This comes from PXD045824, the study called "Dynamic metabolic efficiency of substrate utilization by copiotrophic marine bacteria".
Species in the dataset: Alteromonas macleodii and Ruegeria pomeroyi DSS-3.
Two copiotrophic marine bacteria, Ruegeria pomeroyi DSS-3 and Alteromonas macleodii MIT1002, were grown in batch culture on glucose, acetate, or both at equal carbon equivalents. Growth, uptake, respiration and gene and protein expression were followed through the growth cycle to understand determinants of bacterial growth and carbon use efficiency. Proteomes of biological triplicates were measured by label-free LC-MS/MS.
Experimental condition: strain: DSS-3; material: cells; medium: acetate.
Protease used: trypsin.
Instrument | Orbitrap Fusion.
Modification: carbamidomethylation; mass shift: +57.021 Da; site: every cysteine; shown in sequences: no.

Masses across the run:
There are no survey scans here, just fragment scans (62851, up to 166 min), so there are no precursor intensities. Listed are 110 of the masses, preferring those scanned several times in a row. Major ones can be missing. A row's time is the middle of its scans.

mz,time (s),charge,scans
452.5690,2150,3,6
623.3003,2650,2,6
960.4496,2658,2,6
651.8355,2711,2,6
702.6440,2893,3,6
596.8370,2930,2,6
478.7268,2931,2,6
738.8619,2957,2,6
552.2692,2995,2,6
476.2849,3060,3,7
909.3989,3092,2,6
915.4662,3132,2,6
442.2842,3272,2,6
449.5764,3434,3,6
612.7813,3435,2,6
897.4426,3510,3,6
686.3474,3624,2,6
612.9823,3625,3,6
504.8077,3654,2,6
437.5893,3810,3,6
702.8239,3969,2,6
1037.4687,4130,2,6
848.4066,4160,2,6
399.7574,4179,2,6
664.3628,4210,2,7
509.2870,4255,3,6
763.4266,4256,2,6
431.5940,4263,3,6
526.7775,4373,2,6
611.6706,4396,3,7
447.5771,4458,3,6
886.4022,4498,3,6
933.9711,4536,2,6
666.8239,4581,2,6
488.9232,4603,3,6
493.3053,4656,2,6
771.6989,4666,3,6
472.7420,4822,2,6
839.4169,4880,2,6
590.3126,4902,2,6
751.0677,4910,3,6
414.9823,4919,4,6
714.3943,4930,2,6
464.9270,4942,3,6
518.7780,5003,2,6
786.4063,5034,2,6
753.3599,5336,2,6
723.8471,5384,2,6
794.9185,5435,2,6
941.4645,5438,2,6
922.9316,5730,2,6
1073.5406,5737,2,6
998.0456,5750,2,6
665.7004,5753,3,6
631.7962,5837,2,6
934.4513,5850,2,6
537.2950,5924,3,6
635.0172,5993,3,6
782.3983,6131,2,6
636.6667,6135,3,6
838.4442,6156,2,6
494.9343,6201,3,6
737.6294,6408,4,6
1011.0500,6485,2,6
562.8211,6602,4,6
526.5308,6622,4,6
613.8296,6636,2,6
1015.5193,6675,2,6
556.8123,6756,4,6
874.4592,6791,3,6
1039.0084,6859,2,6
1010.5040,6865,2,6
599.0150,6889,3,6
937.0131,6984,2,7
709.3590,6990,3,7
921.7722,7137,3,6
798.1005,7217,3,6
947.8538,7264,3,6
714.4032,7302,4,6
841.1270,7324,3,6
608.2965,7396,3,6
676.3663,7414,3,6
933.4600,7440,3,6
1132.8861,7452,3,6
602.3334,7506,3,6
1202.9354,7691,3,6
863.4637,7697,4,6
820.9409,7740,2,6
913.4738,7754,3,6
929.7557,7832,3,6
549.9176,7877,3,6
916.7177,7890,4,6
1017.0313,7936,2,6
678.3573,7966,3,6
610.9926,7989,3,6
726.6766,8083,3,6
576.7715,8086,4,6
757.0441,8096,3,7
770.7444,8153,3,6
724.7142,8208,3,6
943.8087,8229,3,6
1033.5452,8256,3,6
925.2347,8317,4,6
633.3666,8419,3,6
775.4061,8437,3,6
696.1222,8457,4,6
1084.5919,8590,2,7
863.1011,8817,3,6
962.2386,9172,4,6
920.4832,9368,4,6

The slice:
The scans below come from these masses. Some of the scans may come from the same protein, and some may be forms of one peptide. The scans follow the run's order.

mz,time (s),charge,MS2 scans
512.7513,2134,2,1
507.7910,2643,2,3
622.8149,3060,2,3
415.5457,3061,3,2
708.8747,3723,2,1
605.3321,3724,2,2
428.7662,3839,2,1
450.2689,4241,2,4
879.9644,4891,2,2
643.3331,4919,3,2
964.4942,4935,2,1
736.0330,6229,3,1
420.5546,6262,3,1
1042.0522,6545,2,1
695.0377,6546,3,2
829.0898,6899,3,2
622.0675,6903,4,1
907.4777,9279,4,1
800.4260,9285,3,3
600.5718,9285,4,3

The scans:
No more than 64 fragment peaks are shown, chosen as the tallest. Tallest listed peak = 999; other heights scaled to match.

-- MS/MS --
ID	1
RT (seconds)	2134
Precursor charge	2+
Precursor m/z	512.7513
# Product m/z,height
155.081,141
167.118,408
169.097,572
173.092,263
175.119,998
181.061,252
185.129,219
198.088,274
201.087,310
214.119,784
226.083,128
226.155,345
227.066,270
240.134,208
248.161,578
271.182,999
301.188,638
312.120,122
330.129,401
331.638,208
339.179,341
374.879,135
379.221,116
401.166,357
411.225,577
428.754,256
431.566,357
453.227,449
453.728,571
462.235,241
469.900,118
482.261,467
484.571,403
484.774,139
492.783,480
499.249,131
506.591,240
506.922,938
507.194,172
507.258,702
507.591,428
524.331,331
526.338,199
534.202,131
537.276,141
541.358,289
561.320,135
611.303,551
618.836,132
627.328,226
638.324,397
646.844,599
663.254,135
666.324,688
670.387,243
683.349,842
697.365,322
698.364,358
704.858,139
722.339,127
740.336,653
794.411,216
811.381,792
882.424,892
Putative peptide: AAAAEEAYTK
Assignment confidence: confident, 99%
Runners-up: -
Protein: ATP synthase subunit b (atpF, Q5LNH1)
Ions assigned: 214.119 [b3], 248.161 [y2], 312.120 [internal AEE-H2O], 330.129 [internal AEE], 401.166 [internal AAEE], 411.225 [y3], 482.261 [y4], 611.303 [y5], 722.339 [y6-H2O], 740.336 [y6], 811.381 [y7], 882.424 [y8]

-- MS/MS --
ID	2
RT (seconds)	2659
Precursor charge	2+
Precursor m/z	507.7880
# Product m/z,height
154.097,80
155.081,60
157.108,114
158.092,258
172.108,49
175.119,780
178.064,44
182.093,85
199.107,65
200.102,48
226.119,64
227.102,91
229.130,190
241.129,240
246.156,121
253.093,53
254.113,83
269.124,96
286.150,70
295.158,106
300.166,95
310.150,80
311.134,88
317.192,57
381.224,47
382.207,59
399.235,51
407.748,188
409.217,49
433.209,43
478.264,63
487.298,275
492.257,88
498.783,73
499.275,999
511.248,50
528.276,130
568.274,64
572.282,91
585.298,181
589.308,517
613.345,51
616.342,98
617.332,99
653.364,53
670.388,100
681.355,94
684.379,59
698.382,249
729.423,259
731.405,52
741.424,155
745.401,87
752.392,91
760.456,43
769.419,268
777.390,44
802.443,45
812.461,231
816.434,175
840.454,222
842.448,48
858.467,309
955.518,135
Putative peptide: RELEGLAAR
Assignment confidence: confident, 99%
Runners-up: -
Protein: Transcriptional regulator, GntR family (SPO1375, Q5LTN8)
Ions assigned: 157.108 [y1-H2O], 158.092 [y1-NH3], 175.119 [y1], 229.130 [y2-NH3], 246.156 [y2], 269.124 [b2-NH3], 286.150 [b2], 300.166 [y3-NH3], 317.192 [y3], 381.224 [b3-H2O], 382.207 [b3-NH3], 399.235 [b3], 487.298 [y5], 498.783 [precursor-H2O^2], 499.275 [precursor-NH3^2], 511.248 [b4-NH3], 528.276 [b4], 568.274 [b5-NH3], 585.298 [b5], 616.342 [y6], 670.388 [a6], 681.355 [b6-NH3], 698.382 [b6], 729.423 [y7], 741.424 [a7], 752.392 [b7-NH3], 769.419 [b7], 812.461 [a8], 840.454 [b8], 858.467 [y8]

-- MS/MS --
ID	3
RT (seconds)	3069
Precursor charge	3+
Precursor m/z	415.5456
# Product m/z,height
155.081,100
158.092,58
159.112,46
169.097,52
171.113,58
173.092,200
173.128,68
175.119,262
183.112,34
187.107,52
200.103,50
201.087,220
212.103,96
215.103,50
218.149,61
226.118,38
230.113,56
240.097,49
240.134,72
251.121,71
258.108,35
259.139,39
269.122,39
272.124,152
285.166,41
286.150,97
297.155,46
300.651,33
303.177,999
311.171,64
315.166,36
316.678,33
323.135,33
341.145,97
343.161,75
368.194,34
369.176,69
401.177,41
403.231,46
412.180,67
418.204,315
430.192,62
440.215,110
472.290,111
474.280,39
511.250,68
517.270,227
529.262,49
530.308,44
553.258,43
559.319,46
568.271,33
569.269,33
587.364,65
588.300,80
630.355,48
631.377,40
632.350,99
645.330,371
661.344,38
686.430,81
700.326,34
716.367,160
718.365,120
Putative peptide: AEAASVAGAVDQR
Assignment confidence: confident, 99%
Runners-up: -
Protein: ATP synthase subunit b (atpF, Q5LNH1)
Ions assigned: 158.092 [y1-NH3], 159.112 [internal SV-CO], 169.097 [internal SV-H2O], 171.113 [internal VA], 173.092 [a2], 175.119 [y1], 187.107 [internal SV], 200.103 [internal AGA], 201.087 [b2], 212.103 [internal AAS-H2O], 215.103 [internal VD], 230.113 [internal AAS], 259.139 [y4^2], 272.124 [b3], 285.166 [y2-H2O], 286.150 [y2-NH3], 303.177 [y2], 315.166 [a4], 343.161 [b4], 401.177 [y3-NH3], 412.180 [b5-H2O], 418.204 [y3], 430.192 [b5], 511.250 [b6-H2O], 517.270 [y4], 529.262 [b6], 645.330 [y6], 716.367 [y7]

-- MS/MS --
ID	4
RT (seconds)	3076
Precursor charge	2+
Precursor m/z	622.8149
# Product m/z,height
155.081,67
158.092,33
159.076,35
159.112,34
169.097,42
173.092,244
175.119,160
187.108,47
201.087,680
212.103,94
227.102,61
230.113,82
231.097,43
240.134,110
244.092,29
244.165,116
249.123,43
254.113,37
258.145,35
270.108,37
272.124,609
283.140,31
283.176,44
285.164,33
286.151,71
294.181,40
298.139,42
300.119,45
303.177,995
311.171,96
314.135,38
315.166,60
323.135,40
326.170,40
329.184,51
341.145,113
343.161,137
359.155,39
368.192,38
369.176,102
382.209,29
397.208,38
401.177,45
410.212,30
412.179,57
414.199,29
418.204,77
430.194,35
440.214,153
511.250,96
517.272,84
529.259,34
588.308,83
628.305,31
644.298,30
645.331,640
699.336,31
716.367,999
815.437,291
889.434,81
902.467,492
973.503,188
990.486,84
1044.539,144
Same neutral mass as scan 3, at another charge and at about the same time. Shared peaks include that scan's b5, b6, y1, y2, y3, y4, y6 and y7.
Putative peptide: AEAASVAGAVDQR
Assignment confidence: confident, 99%
Runners-up: -
Protein: ATP synthase subunit b (atpF, Q5LNH1)
Ions assigned: 158.092 [y1-NH3], 159.076 [internal AS], 159.112 [internal SV-CO], 169.097 [internal SV-H2O], 173.092 [a2], 175.119 [y1], 187.108 [internal SV], 201.087 [b2], 212.103 [internal AAS-H2O], 230.113 [internal AAS], 240.134 [internal ASV-H2O], 244.092 [internal DQ], 254.113 [b3-H2O], 258.145 [internal ASV], 272.124 [b3], 285.164 [y2-H2O], 286.151 [y2-NH3], 303.177 [y2], 315.166 [a4], 329.184 [internal AASV], 343.161 [b4], 359.155 [internal EAAS], 401.177 [y3-NH3], 412.179 [b5-H2O], 414.199 [internal AVDQ], 418.204 [y3], 430.194 [b5], 511.250 [b6-H2O], 517.272 [y4], 529.259 [b6], 588.308 [y5], 628.305 [y6-NH3], 645.331 [y6], 699.336 [y7-NH3], 716.367 [y7], 815.437 [y8], 902.467 [y9], 973.503 [y10], 1044.539 [y11]

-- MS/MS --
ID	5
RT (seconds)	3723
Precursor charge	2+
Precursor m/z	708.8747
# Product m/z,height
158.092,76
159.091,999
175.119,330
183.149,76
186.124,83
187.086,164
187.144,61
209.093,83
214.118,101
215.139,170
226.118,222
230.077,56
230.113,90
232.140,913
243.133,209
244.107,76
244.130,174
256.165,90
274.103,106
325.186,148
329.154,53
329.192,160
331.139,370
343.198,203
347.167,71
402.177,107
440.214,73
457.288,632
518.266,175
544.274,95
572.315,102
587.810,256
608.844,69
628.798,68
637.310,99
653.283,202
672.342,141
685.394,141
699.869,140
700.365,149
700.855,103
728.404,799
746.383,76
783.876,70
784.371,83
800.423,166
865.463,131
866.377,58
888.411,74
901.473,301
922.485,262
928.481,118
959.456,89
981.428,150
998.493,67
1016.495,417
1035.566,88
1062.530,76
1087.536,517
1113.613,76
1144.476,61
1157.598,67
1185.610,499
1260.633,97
Putative peptide: LETQSLLERDGR
Assignment confidence: leaning, 75%
Runners-up: other (doubtful, 25%)
Protein: Transcriptional regulator, GntR family (SPO1375, Q5LTN8), if the peptide is right
Ions assigned: 158.092 [y1-NH3], 175.119 [y1], 215.139 [a2], 232.140 [y2], 243.133 [b2], 329.154 [y3-H2O], 347.167 [y3], 587.810 [y10^2], 699.869 [precursor-H2O^2], 700.365 [precursor-NH3^2], 928.481 [y8-NH3], 1157.598 [y10-NH3], 1185.610 [b10]

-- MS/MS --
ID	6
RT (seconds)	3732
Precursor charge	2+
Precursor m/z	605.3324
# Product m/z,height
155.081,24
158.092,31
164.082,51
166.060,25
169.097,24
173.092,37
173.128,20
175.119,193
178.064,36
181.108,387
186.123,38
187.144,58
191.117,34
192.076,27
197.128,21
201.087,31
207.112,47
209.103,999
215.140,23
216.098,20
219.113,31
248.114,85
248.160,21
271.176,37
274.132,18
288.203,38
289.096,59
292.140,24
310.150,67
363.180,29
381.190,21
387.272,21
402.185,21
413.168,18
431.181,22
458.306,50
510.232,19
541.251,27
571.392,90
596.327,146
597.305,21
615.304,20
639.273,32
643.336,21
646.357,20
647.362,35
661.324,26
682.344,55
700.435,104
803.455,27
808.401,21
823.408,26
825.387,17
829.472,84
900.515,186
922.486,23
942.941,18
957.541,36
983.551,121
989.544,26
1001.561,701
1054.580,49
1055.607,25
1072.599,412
Putative peptide: HATAEEIAVLR
Assignment confidence: confident, 99%
Runners-up: -
Protein: Transcriptional regulator, GntR family (SPO1375, Q5LTN8)
Ions assigned: 155.081 [internal AT-H2O], 158.092 [y1-NH3], 173.092 [internal AT], 175.119 [y1], 181.108 [a2], 201.087 [internal AE], 209.103 [b2], 271.176 [y2-NH3], 288.203 [y2], 292.140 [b3-H2O], 310.150 [b3], 363.180 [b4-H2O], 381.190 [b4], 387.272 [y3], 458.306 [y4], 510.232 [b5], 571.392 [y5], 596.327 [precursor-H2O^2], 639.273 [b6], 700.435 [y6], 829.472 [y7], 900.515 [y8], 983.551 [y9-H2O], 1001.561 [y9], 1054.580 [y10-H2O], 1072.599 [y10]

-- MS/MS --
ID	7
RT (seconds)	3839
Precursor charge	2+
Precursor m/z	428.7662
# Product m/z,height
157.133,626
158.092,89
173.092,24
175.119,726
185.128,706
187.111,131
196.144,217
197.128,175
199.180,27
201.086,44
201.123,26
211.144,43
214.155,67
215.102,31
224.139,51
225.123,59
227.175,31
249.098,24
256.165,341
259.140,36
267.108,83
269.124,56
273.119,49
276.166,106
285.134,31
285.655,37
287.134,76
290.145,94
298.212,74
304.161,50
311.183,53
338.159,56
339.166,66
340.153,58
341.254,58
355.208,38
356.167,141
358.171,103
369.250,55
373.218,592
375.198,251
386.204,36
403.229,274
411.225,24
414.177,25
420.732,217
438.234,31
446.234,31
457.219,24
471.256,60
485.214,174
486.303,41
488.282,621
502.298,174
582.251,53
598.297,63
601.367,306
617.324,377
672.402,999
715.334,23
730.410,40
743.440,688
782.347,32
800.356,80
Putative peptide: IAAILAER
Assignment confidence: leaning, 65%
Runners-up: LAALLAER (doubtful, 35%)
The I/L forms fit the peaks equally well.
Protein: ATP synthase subunit b (atpF, Q5LNH1)
Ions assigned under the best match: 157.133 [a2], 158.092 [y1-NH3], 173.092 [internal AE-CO], 175.119 [y1], 185.128 [b2], 199.180 [internal IL-CO], 201.086 [internal AE], 227.175 [internal IL], 256.165 [b3], 287.134 [y2-NH3], 298.212 [internal AIL], 304.161 [y2], 341.254 [a4], 358.171 [y3-NH3], 369.250 [b4], 375.198 [y3], 471.256 [y4-NH3], 488.282 [y4], 601.367 [y5], 672.402 [y6], 743.440 [y7]
Probable second peptide in the scan: AFHEISDIPTR (3+, m/z 429.22): 276.166 [y2], 373.218 [y3], 485.214 [b4], 486.303 [y4], 598.297 [b5], 800.356 [b7]

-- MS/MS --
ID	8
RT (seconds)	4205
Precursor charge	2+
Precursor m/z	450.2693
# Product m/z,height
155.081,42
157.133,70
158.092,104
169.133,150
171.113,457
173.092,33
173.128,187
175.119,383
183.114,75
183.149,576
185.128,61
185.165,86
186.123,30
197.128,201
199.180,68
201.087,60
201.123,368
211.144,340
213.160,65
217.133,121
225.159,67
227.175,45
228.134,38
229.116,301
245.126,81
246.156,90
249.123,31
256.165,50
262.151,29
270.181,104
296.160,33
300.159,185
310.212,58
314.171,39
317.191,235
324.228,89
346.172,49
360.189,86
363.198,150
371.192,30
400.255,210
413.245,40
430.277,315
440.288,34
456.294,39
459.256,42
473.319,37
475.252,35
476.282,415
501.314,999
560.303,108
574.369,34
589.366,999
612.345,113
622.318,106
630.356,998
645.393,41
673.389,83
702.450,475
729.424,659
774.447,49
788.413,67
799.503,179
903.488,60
Putative peptide: GIVEAIAAR
Assignment confidence: confident, 99%
Runners-up: -
Protein: Transcriptional regulator, GntR family (SPO1375, Q5LTN8)
Ions assigned: 158.092 [y1-NH3], 171.113 [b2], 175.119 [y1], 246.156 [y2], 256.165 [internal AIA], 270.181 [b3], 296.160 [internal EAI-H2O], 314.171 [internal EAI], 317.191 [y3], 430.277 [y4], 501.314 [y5], 612.345 [y6-H2O], 630.356 [y6], 729.424 [y7]
Probable second peptide in the scan: VPIILTSR (2+, m/z 449.79): 197.128 [b2], 262.151 [y2], 310.212 [b3], 363.198 [y3], 476.282 [y4], 589.366 [y5], 702.450 [y6], 799.503 [y7]

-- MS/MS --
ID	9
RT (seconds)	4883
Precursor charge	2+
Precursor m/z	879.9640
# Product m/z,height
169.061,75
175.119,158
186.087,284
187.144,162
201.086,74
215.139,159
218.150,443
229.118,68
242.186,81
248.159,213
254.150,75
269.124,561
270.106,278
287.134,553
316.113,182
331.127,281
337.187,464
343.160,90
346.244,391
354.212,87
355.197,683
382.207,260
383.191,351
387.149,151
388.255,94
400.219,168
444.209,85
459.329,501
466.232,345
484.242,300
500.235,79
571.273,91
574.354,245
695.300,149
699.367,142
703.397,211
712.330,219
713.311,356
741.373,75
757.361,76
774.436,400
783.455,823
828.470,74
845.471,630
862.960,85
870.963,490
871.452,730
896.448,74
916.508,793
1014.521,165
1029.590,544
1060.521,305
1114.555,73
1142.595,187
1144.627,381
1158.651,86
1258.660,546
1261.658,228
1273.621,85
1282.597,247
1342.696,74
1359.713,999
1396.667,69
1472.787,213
Putative peptide: QGTITNDLAAAEDLKAK
Assignment confidence: confident, 99%
Runners-up: -
Protein: ATP synthase subunit b (atpF, Q5LNH1)
Ions assigned: 169.061 [b2-NH3], 186.087 [b2], 187.144 [internal TI-CO], 201.086 [internal AE], 215.139 [internal TI], 218.150 [y2], 229.118 [internal DL], 242.186 [internal LK], 269.124 [b3-H2O], 270.106 [b3-NH3], 287.134 [b3], 316.113 [internal AED], 331.127 [internal TND], 343.160 [internal NDL], 346.244 [y3], 382.207 [b4-H2O], 383.191 [b4-NH3], 387.149 [internal AAED], 400.219 [b4], 444.209 [internal ITND], 459.329 [y4], 484.242 [b5-NH3], 574.354 [y5], 703.397 [y6], 712.330 [b7-H2O], 713.311 [b7-NH3], 774.436 [y7], 845.471 [y8], 870.963 [precursor-H2O^2], 871.452 [precursor-NH3^2], 896.448 [b9-H2O], 916.508 [y9], 1029.590 [y10], 1144.627 [y11], 1258.660 [y12], 1282.597 [b13-H2O], 1342.696 [y13-NH3], 1359.713 [y13], 1396.667 [b14-NH3], 1472.787 [y14]

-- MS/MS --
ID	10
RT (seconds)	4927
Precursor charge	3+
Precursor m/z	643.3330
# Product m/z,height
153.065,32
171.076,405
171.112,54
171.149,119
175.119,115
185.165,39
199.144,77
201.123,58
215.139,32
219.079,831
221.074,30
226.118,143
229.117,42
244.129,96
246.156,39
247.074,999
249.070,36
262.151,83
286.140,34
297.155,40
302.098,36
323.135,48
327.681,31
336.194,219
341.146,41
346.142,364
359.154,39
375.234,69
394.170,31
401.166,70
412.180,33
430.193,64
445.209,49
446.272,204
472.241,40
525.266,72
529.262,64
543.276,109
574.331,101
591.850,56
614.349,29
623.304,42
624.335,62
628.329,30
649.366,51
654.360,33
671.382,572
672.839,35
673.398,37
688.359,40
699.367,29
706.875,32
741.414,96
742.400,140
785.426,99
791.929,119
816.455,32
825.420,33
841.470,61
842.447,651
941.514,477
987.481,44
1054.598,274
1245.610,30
Putative peptide: DMVVADDKLVGNPQALSR
Assignment confidence: confident, 99%
Runners-up: -
Protein: Transcriptional regulator, GntR family (SPO1375, Q5LTN8)
Ions assigned: 171.112 [internal VA], 171.149 [internal VV-CO], 175.119 [y1], 199.144 [internal VV], 201.123 [internal LS], 219.079 [a2], 226.118 [internal PQ], 244.129 [internal DK], 247.074 [b2], 262.151 [y2], 286.140 [internal VAD], 297.155 [internal PQA], 302.098 [internal ADD], 327.681 [y6-NH3^2], 336.194 [y6^2], 346.142 [b3], 359.154 [internal DDK], 375.234 [y3], 401.166 [internal VADD], 430.193 [internal ADDK], 445.209 [b4], 446.272 [y4], 472.241 [internal DDKL], 574.331 [y5], 591.850 [y11^2], 649.366 [y12^2], 654.360 [y6-NH3], 671.382 [y6], 706.875 [y13^2], 742.400 [y14^2], 785.426 [y7], 791.929 [y15^2], 825.420 [y8-NH3], 841.470 [y16^2], 842.447 [y8], 941.514 [y9], 987.481 [b9], 1054.598 [y10]

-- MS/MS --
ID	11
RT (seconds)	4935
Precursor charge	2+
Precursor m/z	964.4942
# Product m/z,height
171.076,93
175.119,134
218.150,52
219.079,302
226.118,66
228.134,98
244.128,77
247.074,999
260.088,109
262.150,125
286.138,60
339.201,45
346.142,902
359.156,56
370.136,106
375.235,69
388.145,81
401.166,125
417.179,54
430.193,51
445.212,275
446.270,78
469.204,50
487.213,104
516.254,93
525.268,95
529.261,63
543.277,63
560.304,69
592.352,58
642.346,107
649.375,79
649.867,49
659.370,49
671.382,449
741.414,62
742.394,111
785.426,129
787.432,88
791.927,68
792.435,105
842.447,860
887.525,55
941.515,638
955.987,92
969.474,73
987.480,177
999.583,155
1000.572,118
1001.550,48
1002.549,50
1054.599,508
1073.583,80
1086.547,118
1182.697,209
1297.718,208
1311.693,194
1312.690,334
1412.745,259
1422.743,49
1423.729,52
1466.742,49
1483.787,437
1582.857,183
The same neutral mass as scan 10, in a different charge state and at about the same time. The peaks in common include that scan's y4, y6, y7, y8, y9, y10, y14^2 and y15^2.
Putative peptide: DMVVADDKLVGNPQALSR
Assignment confidence: confident, 99%
Runners-up: -
Protein: Transcriptional regulator, GntR family (SPO1375, Q5LTN8)
Ions assigned: 175.119 [y1], 219.079 [a2], 226.118 [internal PQ], 244.128 [internal DK], 247.074 [b2], 262.150 [y2], 286.138 [internal VAD], 346.142 [b3], 359.156 [internal DDK], 375.235 [y3], 401.166 [internal VADD], 430.193 [internal ADDK], 445.212 [b4], 446.270 [y4], 516.254 [b5], 671.382 [y6], 742.394 [y14^2], 785.426 [y7], 791.927 [y15^2], 792.435 [y15^2 13C], 842.447 [y8], 941.515 [y9], 955.987 [precursor-NH3^2], 969.474 [b9-H2O], 987.480 [b9], 1054.599 [y10], 1086.547 [b10], 1182.697 [y11], 1297.718 [y12], 1412.745 [y13], 1483.787 [y14], 1582.857 [y15]
Probable second peptide in the scan: GASGDVQPDVNVQVNLDAK (2+, m/z 963.48): 218.150 [y2], 388.145 [b5], 487.213 [b6], 560.304 [y5], 659.370 [y6], 787.432 [y7], 1311.693 [y12]

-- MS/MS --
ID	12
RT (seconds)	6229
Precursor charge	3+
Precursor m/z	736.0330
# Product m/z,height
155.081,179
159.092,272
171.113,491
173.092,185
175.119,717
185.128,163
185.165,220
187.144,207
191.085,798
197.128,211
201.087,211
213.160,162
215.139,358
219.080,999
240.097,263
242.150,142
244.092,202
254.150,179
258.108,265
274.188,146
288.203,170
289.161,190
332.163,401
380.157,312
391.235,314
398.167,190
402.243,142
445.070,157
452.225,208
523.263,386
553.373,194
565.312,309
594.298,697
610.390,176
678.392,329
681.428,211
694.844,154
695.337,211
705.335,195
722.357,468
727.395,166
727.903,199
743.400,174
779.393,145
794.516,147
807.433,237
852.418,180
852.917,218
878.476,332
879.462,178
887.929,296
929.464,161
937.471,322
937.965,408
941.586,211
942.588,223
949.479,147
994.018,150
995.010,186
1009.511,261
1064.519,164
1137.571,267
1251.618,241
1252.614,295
Putative peptide: SMIVASLDHNQMAELYQVR as its M+1 isotope
Assignment confidence: confident, 99%
Runners-up: -
Protein: Transcriptional regulator, GntR family (SPO1375, Q5LTN8)
Ions assigned: 175.119 [y1], 191.085 [a2], 219.080 [b2], 274.188 [y2], 332.163 [b3], 402.243 [y3], 565.312 [y4], 678.392 [y5], 694.844 [y11^2], 807.433 [y6], 852.418 [y14^2], 852.917 [y14^2 13C], 878.476 [y7], 887.929 [y15^2], 937.471 [y16^2], 937.965 [y16^2 13C], 994.018 [y17^2], 1009.511 [y8], 1137.571 [y9], 1251.618 [y10], 1252.614 [y10 13C]

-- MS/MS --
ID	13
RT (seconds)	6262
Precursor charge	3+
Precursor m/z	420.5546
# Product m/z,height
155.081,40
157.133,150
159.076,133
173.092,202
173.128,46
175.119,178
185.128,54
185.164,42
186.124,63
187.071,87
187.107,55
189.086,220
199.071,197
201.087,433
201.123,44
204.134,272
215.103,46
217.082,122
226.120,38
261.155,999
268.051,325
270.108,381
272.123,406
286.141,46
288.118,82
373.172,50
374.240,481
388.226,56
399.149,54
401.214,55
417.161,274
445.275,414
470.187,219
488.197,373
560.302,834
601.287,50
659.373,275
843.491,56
Putative peptide: DTAEALVDALGGK
Assignment confidence: confident, 99%
Runners-up: -
Protein: ATP synthase subunit b (atpF, Q5LNH1)
Ions assigned: 155.081 [internal TA-H2O], 157.133 [internal AL-CO], 159.076 [internal DA-CO], 173.092 [internal TA], 185.128 [internal AL], 186.124 [y2-H2O], 187.071 [internal DA], 187.107 [y2-NH3], 189.086 [a2], 199.071 [b2-H2O], 201.087 [internal AE], 204.134 [y2], 215.103 [internal VD], 217.082 [b2], 261.155 [y3], 270.108 [b3-H2O], 272.123 [internal AEA], 286.141 [internal VDA], 288.118 [b3], 373.172 [internal TAEA], 374.240 [y4], 399.149 [b4-H2O], 417.161 [b4], 445.275 [y5], 470.187 [b5-H2O], 488.197 [b5], 560.302 [y6], 601.287 [b6], 659.373 [y7], 843.491 [y9]

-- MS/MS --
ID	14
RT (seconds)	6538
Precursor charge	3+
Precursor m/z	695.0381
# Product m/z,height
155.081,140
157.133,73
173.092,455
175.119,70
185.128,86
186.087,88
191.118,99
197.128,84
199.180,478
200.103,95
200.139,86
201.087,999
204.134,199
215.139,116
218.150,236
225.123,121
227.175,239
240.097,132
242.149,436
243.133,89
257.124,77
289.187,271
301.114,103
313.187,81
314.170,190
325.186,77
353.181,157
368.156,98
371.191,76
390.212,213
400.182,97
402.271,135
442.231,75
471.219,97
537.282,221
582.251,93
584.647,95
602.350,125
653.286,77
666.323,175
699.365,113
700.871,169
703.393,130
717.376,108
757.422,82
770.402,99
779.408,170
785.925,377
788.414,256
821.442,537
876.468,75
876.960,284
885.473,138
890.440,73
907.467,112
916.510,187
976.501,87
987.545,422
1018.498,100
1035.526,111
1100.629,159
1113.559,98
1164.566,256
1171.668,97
Putative peptide: AEIQAGLNDAIAKADAEIAAK
Assignment confidence: confident, 99%
Runners-up: -
Protein: ATP synthase subunit b (atpF, Q5LNH1)
Ions assigned: 157.133 [internal AI-CO], 173.092 [a2], 185.128 [internal AI], 200.103 [internal QA], 200.139 [y2-H2O], 201.087 [b2], 215.139 [internal EI-CO], 218.150 [y2], 225.123 [internal EI-H2O], 242.149 [internal IQ], 243.133 [internal EI], 257.124 [internal QAG], 289.187 [y3], 301.114 [internal NDA], 313.187 [internal IQA], 314.170 [b3], 353.181 [internal EIQ-H2O], 371.191 [internal EIQ], 400.182 [internal GLND], 402.271 [y4], 442.231 [b4], 602.350 [y6], 699.365 [y7-H2O], 700.871 [y14^2], 717.376 [y7], 770.402 [y8-H2O], 779.408 [b8-H2O], 785.925 [y16^2], 788.414 [y8], 821.442 [y17^2], 876.468 [y18-H2O^2], 876.960 [y18-NH3^2], 885.473 [y18^2], 916.510 [y9], 987.545 [y10], 1100.629 [y11], 1171.668 [y12]

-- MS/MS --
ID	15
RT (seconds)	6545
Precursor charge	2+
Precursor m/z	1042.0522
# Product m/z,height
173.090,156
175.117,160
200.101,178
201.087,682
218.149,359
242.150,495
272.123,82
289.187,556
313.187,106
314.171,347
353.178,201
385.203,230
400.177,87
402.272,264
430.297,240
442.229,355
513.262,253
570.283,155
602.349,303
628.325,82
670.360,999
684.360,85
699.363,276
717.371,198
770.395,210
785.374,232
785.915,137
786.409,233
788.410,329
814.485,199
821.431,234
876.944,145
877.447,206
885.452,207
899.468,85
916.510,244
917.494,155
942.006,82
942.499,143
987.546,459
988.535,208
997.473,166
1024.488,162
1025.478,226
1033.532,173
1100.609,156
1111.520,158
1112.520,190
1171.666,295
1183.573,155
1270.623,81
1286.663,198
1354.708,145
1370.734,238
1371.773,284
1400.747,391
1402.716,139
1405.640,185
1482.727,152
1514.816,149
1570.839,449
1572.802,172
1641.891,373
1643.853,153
The same neutral mass as scan 14, in a different charge state and at about the same time. Recurring here: that scan's y7, y8, y9, y10, y11, y12, y16^2 and y17^2.
Putative peptide: AEIQAGLNDAIAKADAEIAAK
Assignment confidence: confident, 99%
Runners-up: -
Protein: ATP synthase subunit b (atpF, Q5LNH1)
Ions assigned: 173.090 [a2], 200.101 [internal QA], 201.087 [b2], 218.149 [y2], 242.150 [internal IQ], 289.187 [y3], 313.187 [internal IQA], 314.171 [b3], 402.272 [y4], 442.229 [b4], 513.262 [b5], 570.283 [b6], 602.349 [y6], 699.363 [y7-H2O], 717.371 [y7], 770.395 [y8-H2O], 785.915 [y16^2], 788.410 [y8], 821.431 [y17^2], 876.944 [y18-NH3^2], 877.447 [y18-NH3^2 13C], 899.468 [y9-NH3], 916.510 [y9], 942.006 [y19^2], 987.546 [y10], 1033.532 [precursor-NH3^2], 1100.609 [y11], 1171.666 [y12], 1400.747 [y14], 1570.839 [y16], 1641.891 [y17]

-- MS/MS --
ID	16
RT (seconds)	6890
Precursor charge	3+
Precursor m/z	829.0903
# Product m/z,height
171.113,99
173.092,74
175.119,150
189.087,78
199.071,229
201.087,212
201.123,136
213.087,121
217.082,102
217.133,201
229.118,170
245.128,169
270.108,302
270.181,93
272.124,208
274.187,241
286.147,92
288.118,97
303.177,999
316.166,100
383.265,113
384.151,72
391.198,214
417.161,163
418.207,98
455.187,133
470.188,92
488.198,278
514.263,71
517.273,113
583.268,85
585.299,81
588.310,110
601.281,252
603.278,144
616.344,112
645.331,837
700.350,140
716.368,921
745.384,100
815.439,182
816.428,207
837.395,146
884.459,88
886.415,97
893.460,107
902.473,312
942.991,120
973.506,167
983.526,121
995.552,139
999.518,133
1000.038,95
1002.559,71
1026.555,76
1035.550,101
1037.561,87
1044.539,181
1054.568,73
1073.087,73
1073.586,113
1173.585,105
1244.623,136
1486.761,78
Relative to scan 13, the neutral mass is about 1225.61 Da heavier. Shared peaks include that scan's b2, b3, b4, b5 and b6. Shifted by that mass: scan 13's y3 to 1486.761 (y16 here).
Putative peptide: DTAEALVDALGGKAEAASVAGAVDQR
Assignment confidence: confident, 99%
Runners-up: -
Protein: ATP synthase subunit b (atpF, Q5LNH1)
Ions assigned: 173.092 [internal TA], 175.119 [y1], 189.087 [a2], 199.071 [b2-H2O], 201.087 [internal AE], 217.082 [b2], 270.108 [b3-H2O], 272.124 [internal AEA], 288.118 [b3], 303.177 [y2], 417.161 [b4], 418.207 [y3], 470.188 [b5-H2O], 488.198 [b5], 514.263 [y11-NH3^2], 517.273 [y4], 583.268 [b6-H2O], 588.310 [y5], 601.281 [b6], 645.331 [y6], 700.350 [b7], 716.368 [y7], 815.439 [y8], 884.459 [y9-H2O], 886.415 [b9], 893.460 [y19^2], 902.473 [y9], 942.991 [y20^2], 973.506 [y10], 1044.539 [y11], 1173.585 [y12], 1244.623 [y13], 1486.761 [y16]
Probable second peptide in the scan: VAVLVCGGNIAPDPFAG (2+, m/z 828.92): 171.113 [b2], 270.181 [b3], 383.265 [b4], 391.198 [y4], 603.278 [y6], 1054.568 [b11]

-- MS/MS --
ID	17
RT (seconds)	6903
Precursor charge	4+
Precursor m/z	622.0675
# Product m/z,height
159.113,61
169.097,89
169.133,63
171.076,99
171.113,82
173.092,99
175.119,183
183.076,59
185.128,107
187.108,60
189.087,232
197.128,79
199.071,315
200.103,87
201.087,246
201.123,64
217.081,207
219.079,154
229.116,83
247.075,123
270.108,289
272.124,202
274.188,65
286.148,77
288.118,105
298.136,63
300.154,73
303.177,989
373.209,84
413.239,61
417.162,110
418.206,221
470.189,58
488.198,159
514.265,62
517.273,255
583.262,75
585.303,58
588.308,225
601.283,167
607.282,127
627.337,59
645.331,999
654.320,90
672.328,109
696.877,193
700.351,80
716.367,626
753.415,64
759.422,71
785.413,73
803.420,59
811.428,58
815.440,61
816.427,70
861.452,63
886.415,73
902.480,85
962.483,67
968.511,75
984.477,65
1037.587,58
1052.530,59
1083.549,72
Same neutral mass as scan 16, at another charge and at about the same time. Recurring here: scan 16's y1, y2, y3, y4, y5, y6, y7 and y8.
Putative peptide: DTAEALVDALGGKAEAASVAGAVDQR
Assignment confidence: confident, 99%
Runners-up: -
Protein: ATP synthase subunit b (atpF, Q5LNH1)
Ions assigned: 159.113 [internal SV-CO], 169.097 [internal SV-H2O], 171.113 [internal LG], 173.092 [internal TA], 175.119 [y1], 183.076 [internal AE-H2O], 185.128 [internal AL], 187.108 [internal SV], 189.087 [a2], 199.071 [b2-H2O], 200.103 [internal AGA], 201.087 [internal AE], 217.081 [b2], 270.108 [b3-H2O], 272.124 [internal AEA], 286.148 [y2-NH3], 288.118 [b3], 300.154 [internal DAL], 303.177 [y2], 413.239 [internal EALV], 417.162 [b4], 418.206 [y3], 470.189 [b5-H2O], 488.198 [b5], 514.265 [y11-NH3^2], 517.273 [y4], 588.308 [y5], 601.283 [b6], 645.331 [y6], 700.351 [b7], 716.367 [y7], 815.440 [y8], 886.415 [b9]

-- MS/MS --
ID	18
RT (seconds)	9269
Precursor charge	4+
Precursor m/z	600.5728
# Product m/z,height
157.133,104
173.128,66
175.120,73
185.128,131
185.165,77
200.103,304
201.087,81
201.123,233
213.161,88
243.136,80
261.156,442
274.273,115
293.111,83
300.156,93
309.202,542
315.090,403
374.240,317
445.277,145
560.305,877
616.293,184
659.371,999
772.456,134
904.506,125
Relative to scan 13, the neutral mass is about 1139.62 Da heavier. The peaks in common include scan 13's y3, y4, y5, y6 and y7.
Putative peptide: AGALESIEAVAKDTAEALVDALGGK
Assignment confidence: fairly confident, 90%
Runners-up: -
Protein: ATP synthase subunit b (atpF, Q5LNH1)
Ions assigned: 157.133 [internal AL-CO], 173.128 [internal SI-CO], 185.128 [internal AL], 185.165 [internal LV-CO], 200.103 [b3], 201.087 [internal EA], 201.123 [internal SI], 213.161 [internal LV], 243.136 [internal LE], 261.156 [y3], 300.156 [internal EAV], 374.240 [y4], 445.277 [y5], 560.305 [y6], 659.371 [y7], 772.456 [y8]

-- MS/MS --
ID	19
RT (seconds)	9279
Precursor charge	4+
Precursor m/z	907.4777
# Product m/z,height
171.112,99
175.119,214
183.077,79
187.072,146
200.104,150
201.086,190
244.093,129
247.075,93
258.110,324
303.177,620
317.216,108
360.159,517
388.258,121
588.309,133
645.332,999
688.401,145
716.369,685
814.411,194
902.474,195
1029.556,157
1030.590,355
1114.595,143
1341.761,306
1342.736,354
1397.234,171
Putative peptide: AGALESIEAVAKDTAEALVDALGGKAEAASVAGAVDQR as its M+2 isotope
Assignment confidence: tentative, 60%
Runners-up: other (tentative, 40%)
Protein: ATP synthase subunit b (atpF, Q5LNH1), if the peptide is right
Ions assigned: 171.112 [internal AV], 175.119 [y1], 183.077 [internal EA-H2O], 187.072 [internal DA], 200.104 [b3], 201.086 [internal EA], 244.093 [internal DQ], 303.177 [y2], 588.309 [y5], 645.332 [y6], 716.369 [y7], 814.411 [b17^2], 902.474 [y9]

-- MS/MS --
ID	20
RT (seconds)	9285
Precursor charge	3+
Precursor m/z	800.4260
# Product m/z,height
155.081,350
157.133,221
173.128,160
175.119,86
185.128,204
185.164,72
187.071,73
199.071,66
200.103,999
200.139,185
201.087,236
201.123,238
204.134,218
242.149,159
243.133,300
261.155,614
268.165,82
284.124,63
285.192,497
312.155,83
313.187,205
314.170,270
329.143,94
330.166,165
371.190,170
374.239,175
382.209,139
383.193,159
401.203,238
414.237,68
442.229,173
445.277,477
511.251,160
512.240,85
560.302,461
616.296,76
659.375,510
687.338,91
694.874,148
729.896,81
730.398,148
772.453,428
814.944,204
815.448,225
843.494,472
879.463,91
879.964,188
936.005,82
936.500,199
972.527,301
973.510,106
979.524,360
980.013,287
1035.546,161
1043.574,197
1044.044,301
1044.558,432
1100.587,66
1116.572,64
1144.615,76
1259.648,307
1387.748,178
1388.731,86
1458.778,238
Same neutral mass as scan 18, at another charge and at about the same time. Shared peaks include scan 18's b3, y3, y4, y5, y6, y7 and y8.
Putative peptide: AGALESIEAVAKDTAEALVDALGGK
Assignment confidence: confident, 99%
Runners-up: -
Protein: ATP synthase subunit b (atpF, Q5LNH1)
Ions assigned: 157.133 [internal AL-CO], 173.128 [internal SI-CO], 185.128 [internal AL], 187.071 [internal DA], 200.103 [b3], 200.139 [internal AK], 201.087 [internal EA], 201.123 [internal SI], 204.134 [y2], 242.149 [internal GAL], 243.133 [internal LE], 261.155 [y3], 285.192 [a4], 312.155 [internal LES-H2O], 313.187 [b4], 314.170 [internal ALE], 330.166 [internal LES], 371.190 [internal GALE], 374.239 [y4], 401.203 [internal ALES], 414.237 [a5], 442.229 [b5], 445.277 [y5], 511.251 [b6-H2O], 560.302 [y6], 659.375 [y7], 729.896 [y15^2], 772.453 [y8], 814.944 [y17^2], 815.448 [y17^2 13C], 843.494 [y9], 879.463 [y18^2], 879.964 [y18^2 13C], 936.005 [y19^2], 972.527 [y10], 979.524 [y20^2], 1043.574 [y11], 1044.044 [y21^2], 1100.587 [y22^2], 1144.615 [y12], 1259.648 [y13], 1387.748 [y14], 1458.778 [y15]

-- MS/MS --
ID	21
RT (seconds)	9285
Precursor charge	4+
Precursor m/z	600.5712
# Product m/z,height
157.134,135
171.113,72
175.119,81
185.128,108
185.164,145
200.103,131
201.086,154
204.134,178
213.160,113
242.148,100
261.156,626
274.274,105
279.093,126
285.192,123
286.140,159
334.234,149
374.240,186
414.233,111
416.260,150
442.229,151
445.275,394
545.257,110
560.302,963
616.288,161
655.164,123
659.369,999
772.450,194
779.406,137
Same neutral mass as scan 20, in a different charge state and at about the same time. Recurring here: that scan's b5, y2, y3, y4, y5, y6, y7 and y8.
Putative peptide: AGALESIEAVAKDTAEALVDALGGK
Assignment confidence: fairly confident, 90%
Runners-up: -
Protein: ATP synthase subunit b (atpF, Q5LNH1)
Ions assigned: 157.134 [internal AL-CO], 171.113 [internal AV], 185.128 [internal AL], 185.164 [internal LV-CO], 200.103 [b3], 201.086 [internal EA], 204.134 [y2], 213.160 [internal LV], 242.148 [internal GAL], 261.156 [y3], 286.140 [internal VDA], 374.240 [y4], 414.233 [a5], 442.229 [b5], 445.275 [y5], 560.302 [y6], 659.369 [y7], 772.450 [y8]

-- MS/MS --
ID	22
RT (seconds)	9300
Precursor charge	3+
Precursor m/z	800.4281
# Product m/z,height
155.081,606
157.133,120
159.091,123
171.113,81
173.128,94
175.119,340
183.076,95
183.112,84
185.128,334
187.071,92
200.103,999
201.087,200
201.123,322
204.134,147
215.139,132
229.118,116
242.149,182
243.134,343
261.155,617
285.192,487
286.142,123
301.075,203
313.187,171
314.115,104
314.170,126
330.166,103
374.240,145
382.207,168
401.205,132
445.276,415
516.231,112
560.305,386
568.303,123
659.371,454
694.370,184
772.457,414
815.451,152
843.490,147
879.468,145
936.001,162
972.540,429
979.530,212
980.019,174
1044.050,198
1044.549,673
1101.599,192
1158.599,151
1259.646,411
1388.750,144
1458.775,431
The same neutral mass as scan 18, at another charge. The peaks in common include that scan's b3, y3, y4, y5, y6, y7 and y8.
Putative peptide: AGALESIEAVAKDTAEALVDALGGK
Assignment confidence: confident, 99%
Runners-up: -
Protein: ATP synthase subunit b (atpF, Q5LNH1)
Ions assigned: 157.133 [internal AL-CO], 171.113 [internal AV], 173.128 [internal SI-CO], 183.076 [internal EA-H2O], 183.112 [internal SI-H2O], 185.128 [internal AL], 187.071 [internal DA], 200.103 [b3], 201.087 [internal EA], 201.123 [internal SI], 204.134 [y2], 215.139 [internal LE-CO], 242.149 [internal GAL], 243.134 [internal LE], 261.155 [y3], 285.192 [a4], 286.142 [internal VDA], 313.187 [b4], 314.170 [internal ALE], 330.166 [internal LES], 374.240 [y4], 401.205 [internal ALES], 445.276 [y5], 560.305 [y6], 659.371 [y7], 694.370 [y14^2], 772.457 [y8], 843.490 [y9], 879.468 [y18^2], 936.001 [y19^2], 972.540 [y10], 979.530 [y20^2], 1044.050 [y21^2], 1259.646 [y13], 1458.775 [y15]

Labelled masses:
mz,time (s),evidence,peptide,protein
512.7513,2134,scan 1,AAAAEEAYTK,atpF
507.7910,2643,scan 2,RELEGLAAR,"Transcriptional regulator, GntR family (Q5LTN8)"
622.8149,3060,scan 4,AEAASVAGAVDQR,atpF
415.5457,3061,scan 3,AEAASVAGAVDQR,atpF
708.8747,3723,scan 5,LETQSLLERDGR (uncertain),"Transcriptional regulator, GntR family (Q5LTN8), if the peptide is right"
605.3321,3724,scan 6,HATAEEIAVLR,"Transcriptional regulator, GntR family (Q5LTN8)"
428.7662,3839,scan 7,IAAILAER (I or L uncertain),atpF
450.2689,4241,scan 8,GIVEAIAAR,"Transcriptional regulator, GntR family (Q5LTN8)"
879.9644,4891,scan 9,QGTITNDLAAAEDLKAK,atpF
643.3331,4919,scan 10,DMVVADDKLVGNPQALSR,"Transcriptional regulator, GntR family (Q5LTN8)"
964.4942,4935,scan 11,DMVVADDKLVGNPQALSR,"Transcriptional regulator, GntR family (Q5LTN8)"
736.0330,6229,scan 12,SMIVASLDHNQMAELYQVR as its M+1 isotope,"Transcriptional regulator, GntR family (Q5LTN8)"
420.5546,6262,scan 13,DTAEALVDALGGK,atpF
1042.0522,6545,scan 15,AEIQAGLNDAIAKADAEIAAK,atpF
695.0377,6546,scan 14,AEIQAGLNDAIAKADAEIAAK,atpF
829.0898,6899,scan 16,DTAEALVDALGGKAEAASVAGAVDQR,atpF
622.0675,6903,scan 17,DTAEALVDALGGKAEAASVAGAVDQR,atpF
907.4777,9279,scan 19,AGALESIEAVAKDTAEALVDALGGKAEAASVAGAVDQR as its M+2 isotope (uncertain),"atpF, if the peptide is right"
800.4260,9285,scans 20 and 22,AGALESIEAVAKDTAEALVDALGGK,atpF
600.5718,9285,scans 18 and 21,AGALESIEAVAKDTAEALVDALGGK,atpF

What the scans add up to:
- Scans 1, 3, 4, 7, 9, 13, 14, 15, 16, 17, 18, 20, 21 and 22: 8 peptides of ATP synthase subunit b (atpF, Q5LNH1). These scans cover residues 56-90, 108-128 and 141-178 of its 181 residues. Scan 19 may belong here too.
- Scans 2, 6, 8, 10, 11 and 12: 5 peptides of Transcriptional regulator, GntR family (SPO1375, Q5LTN8). These scans cover residues 65-92, 97-125 and 177-185 of its 216 residues. Scan 5 may belong here too.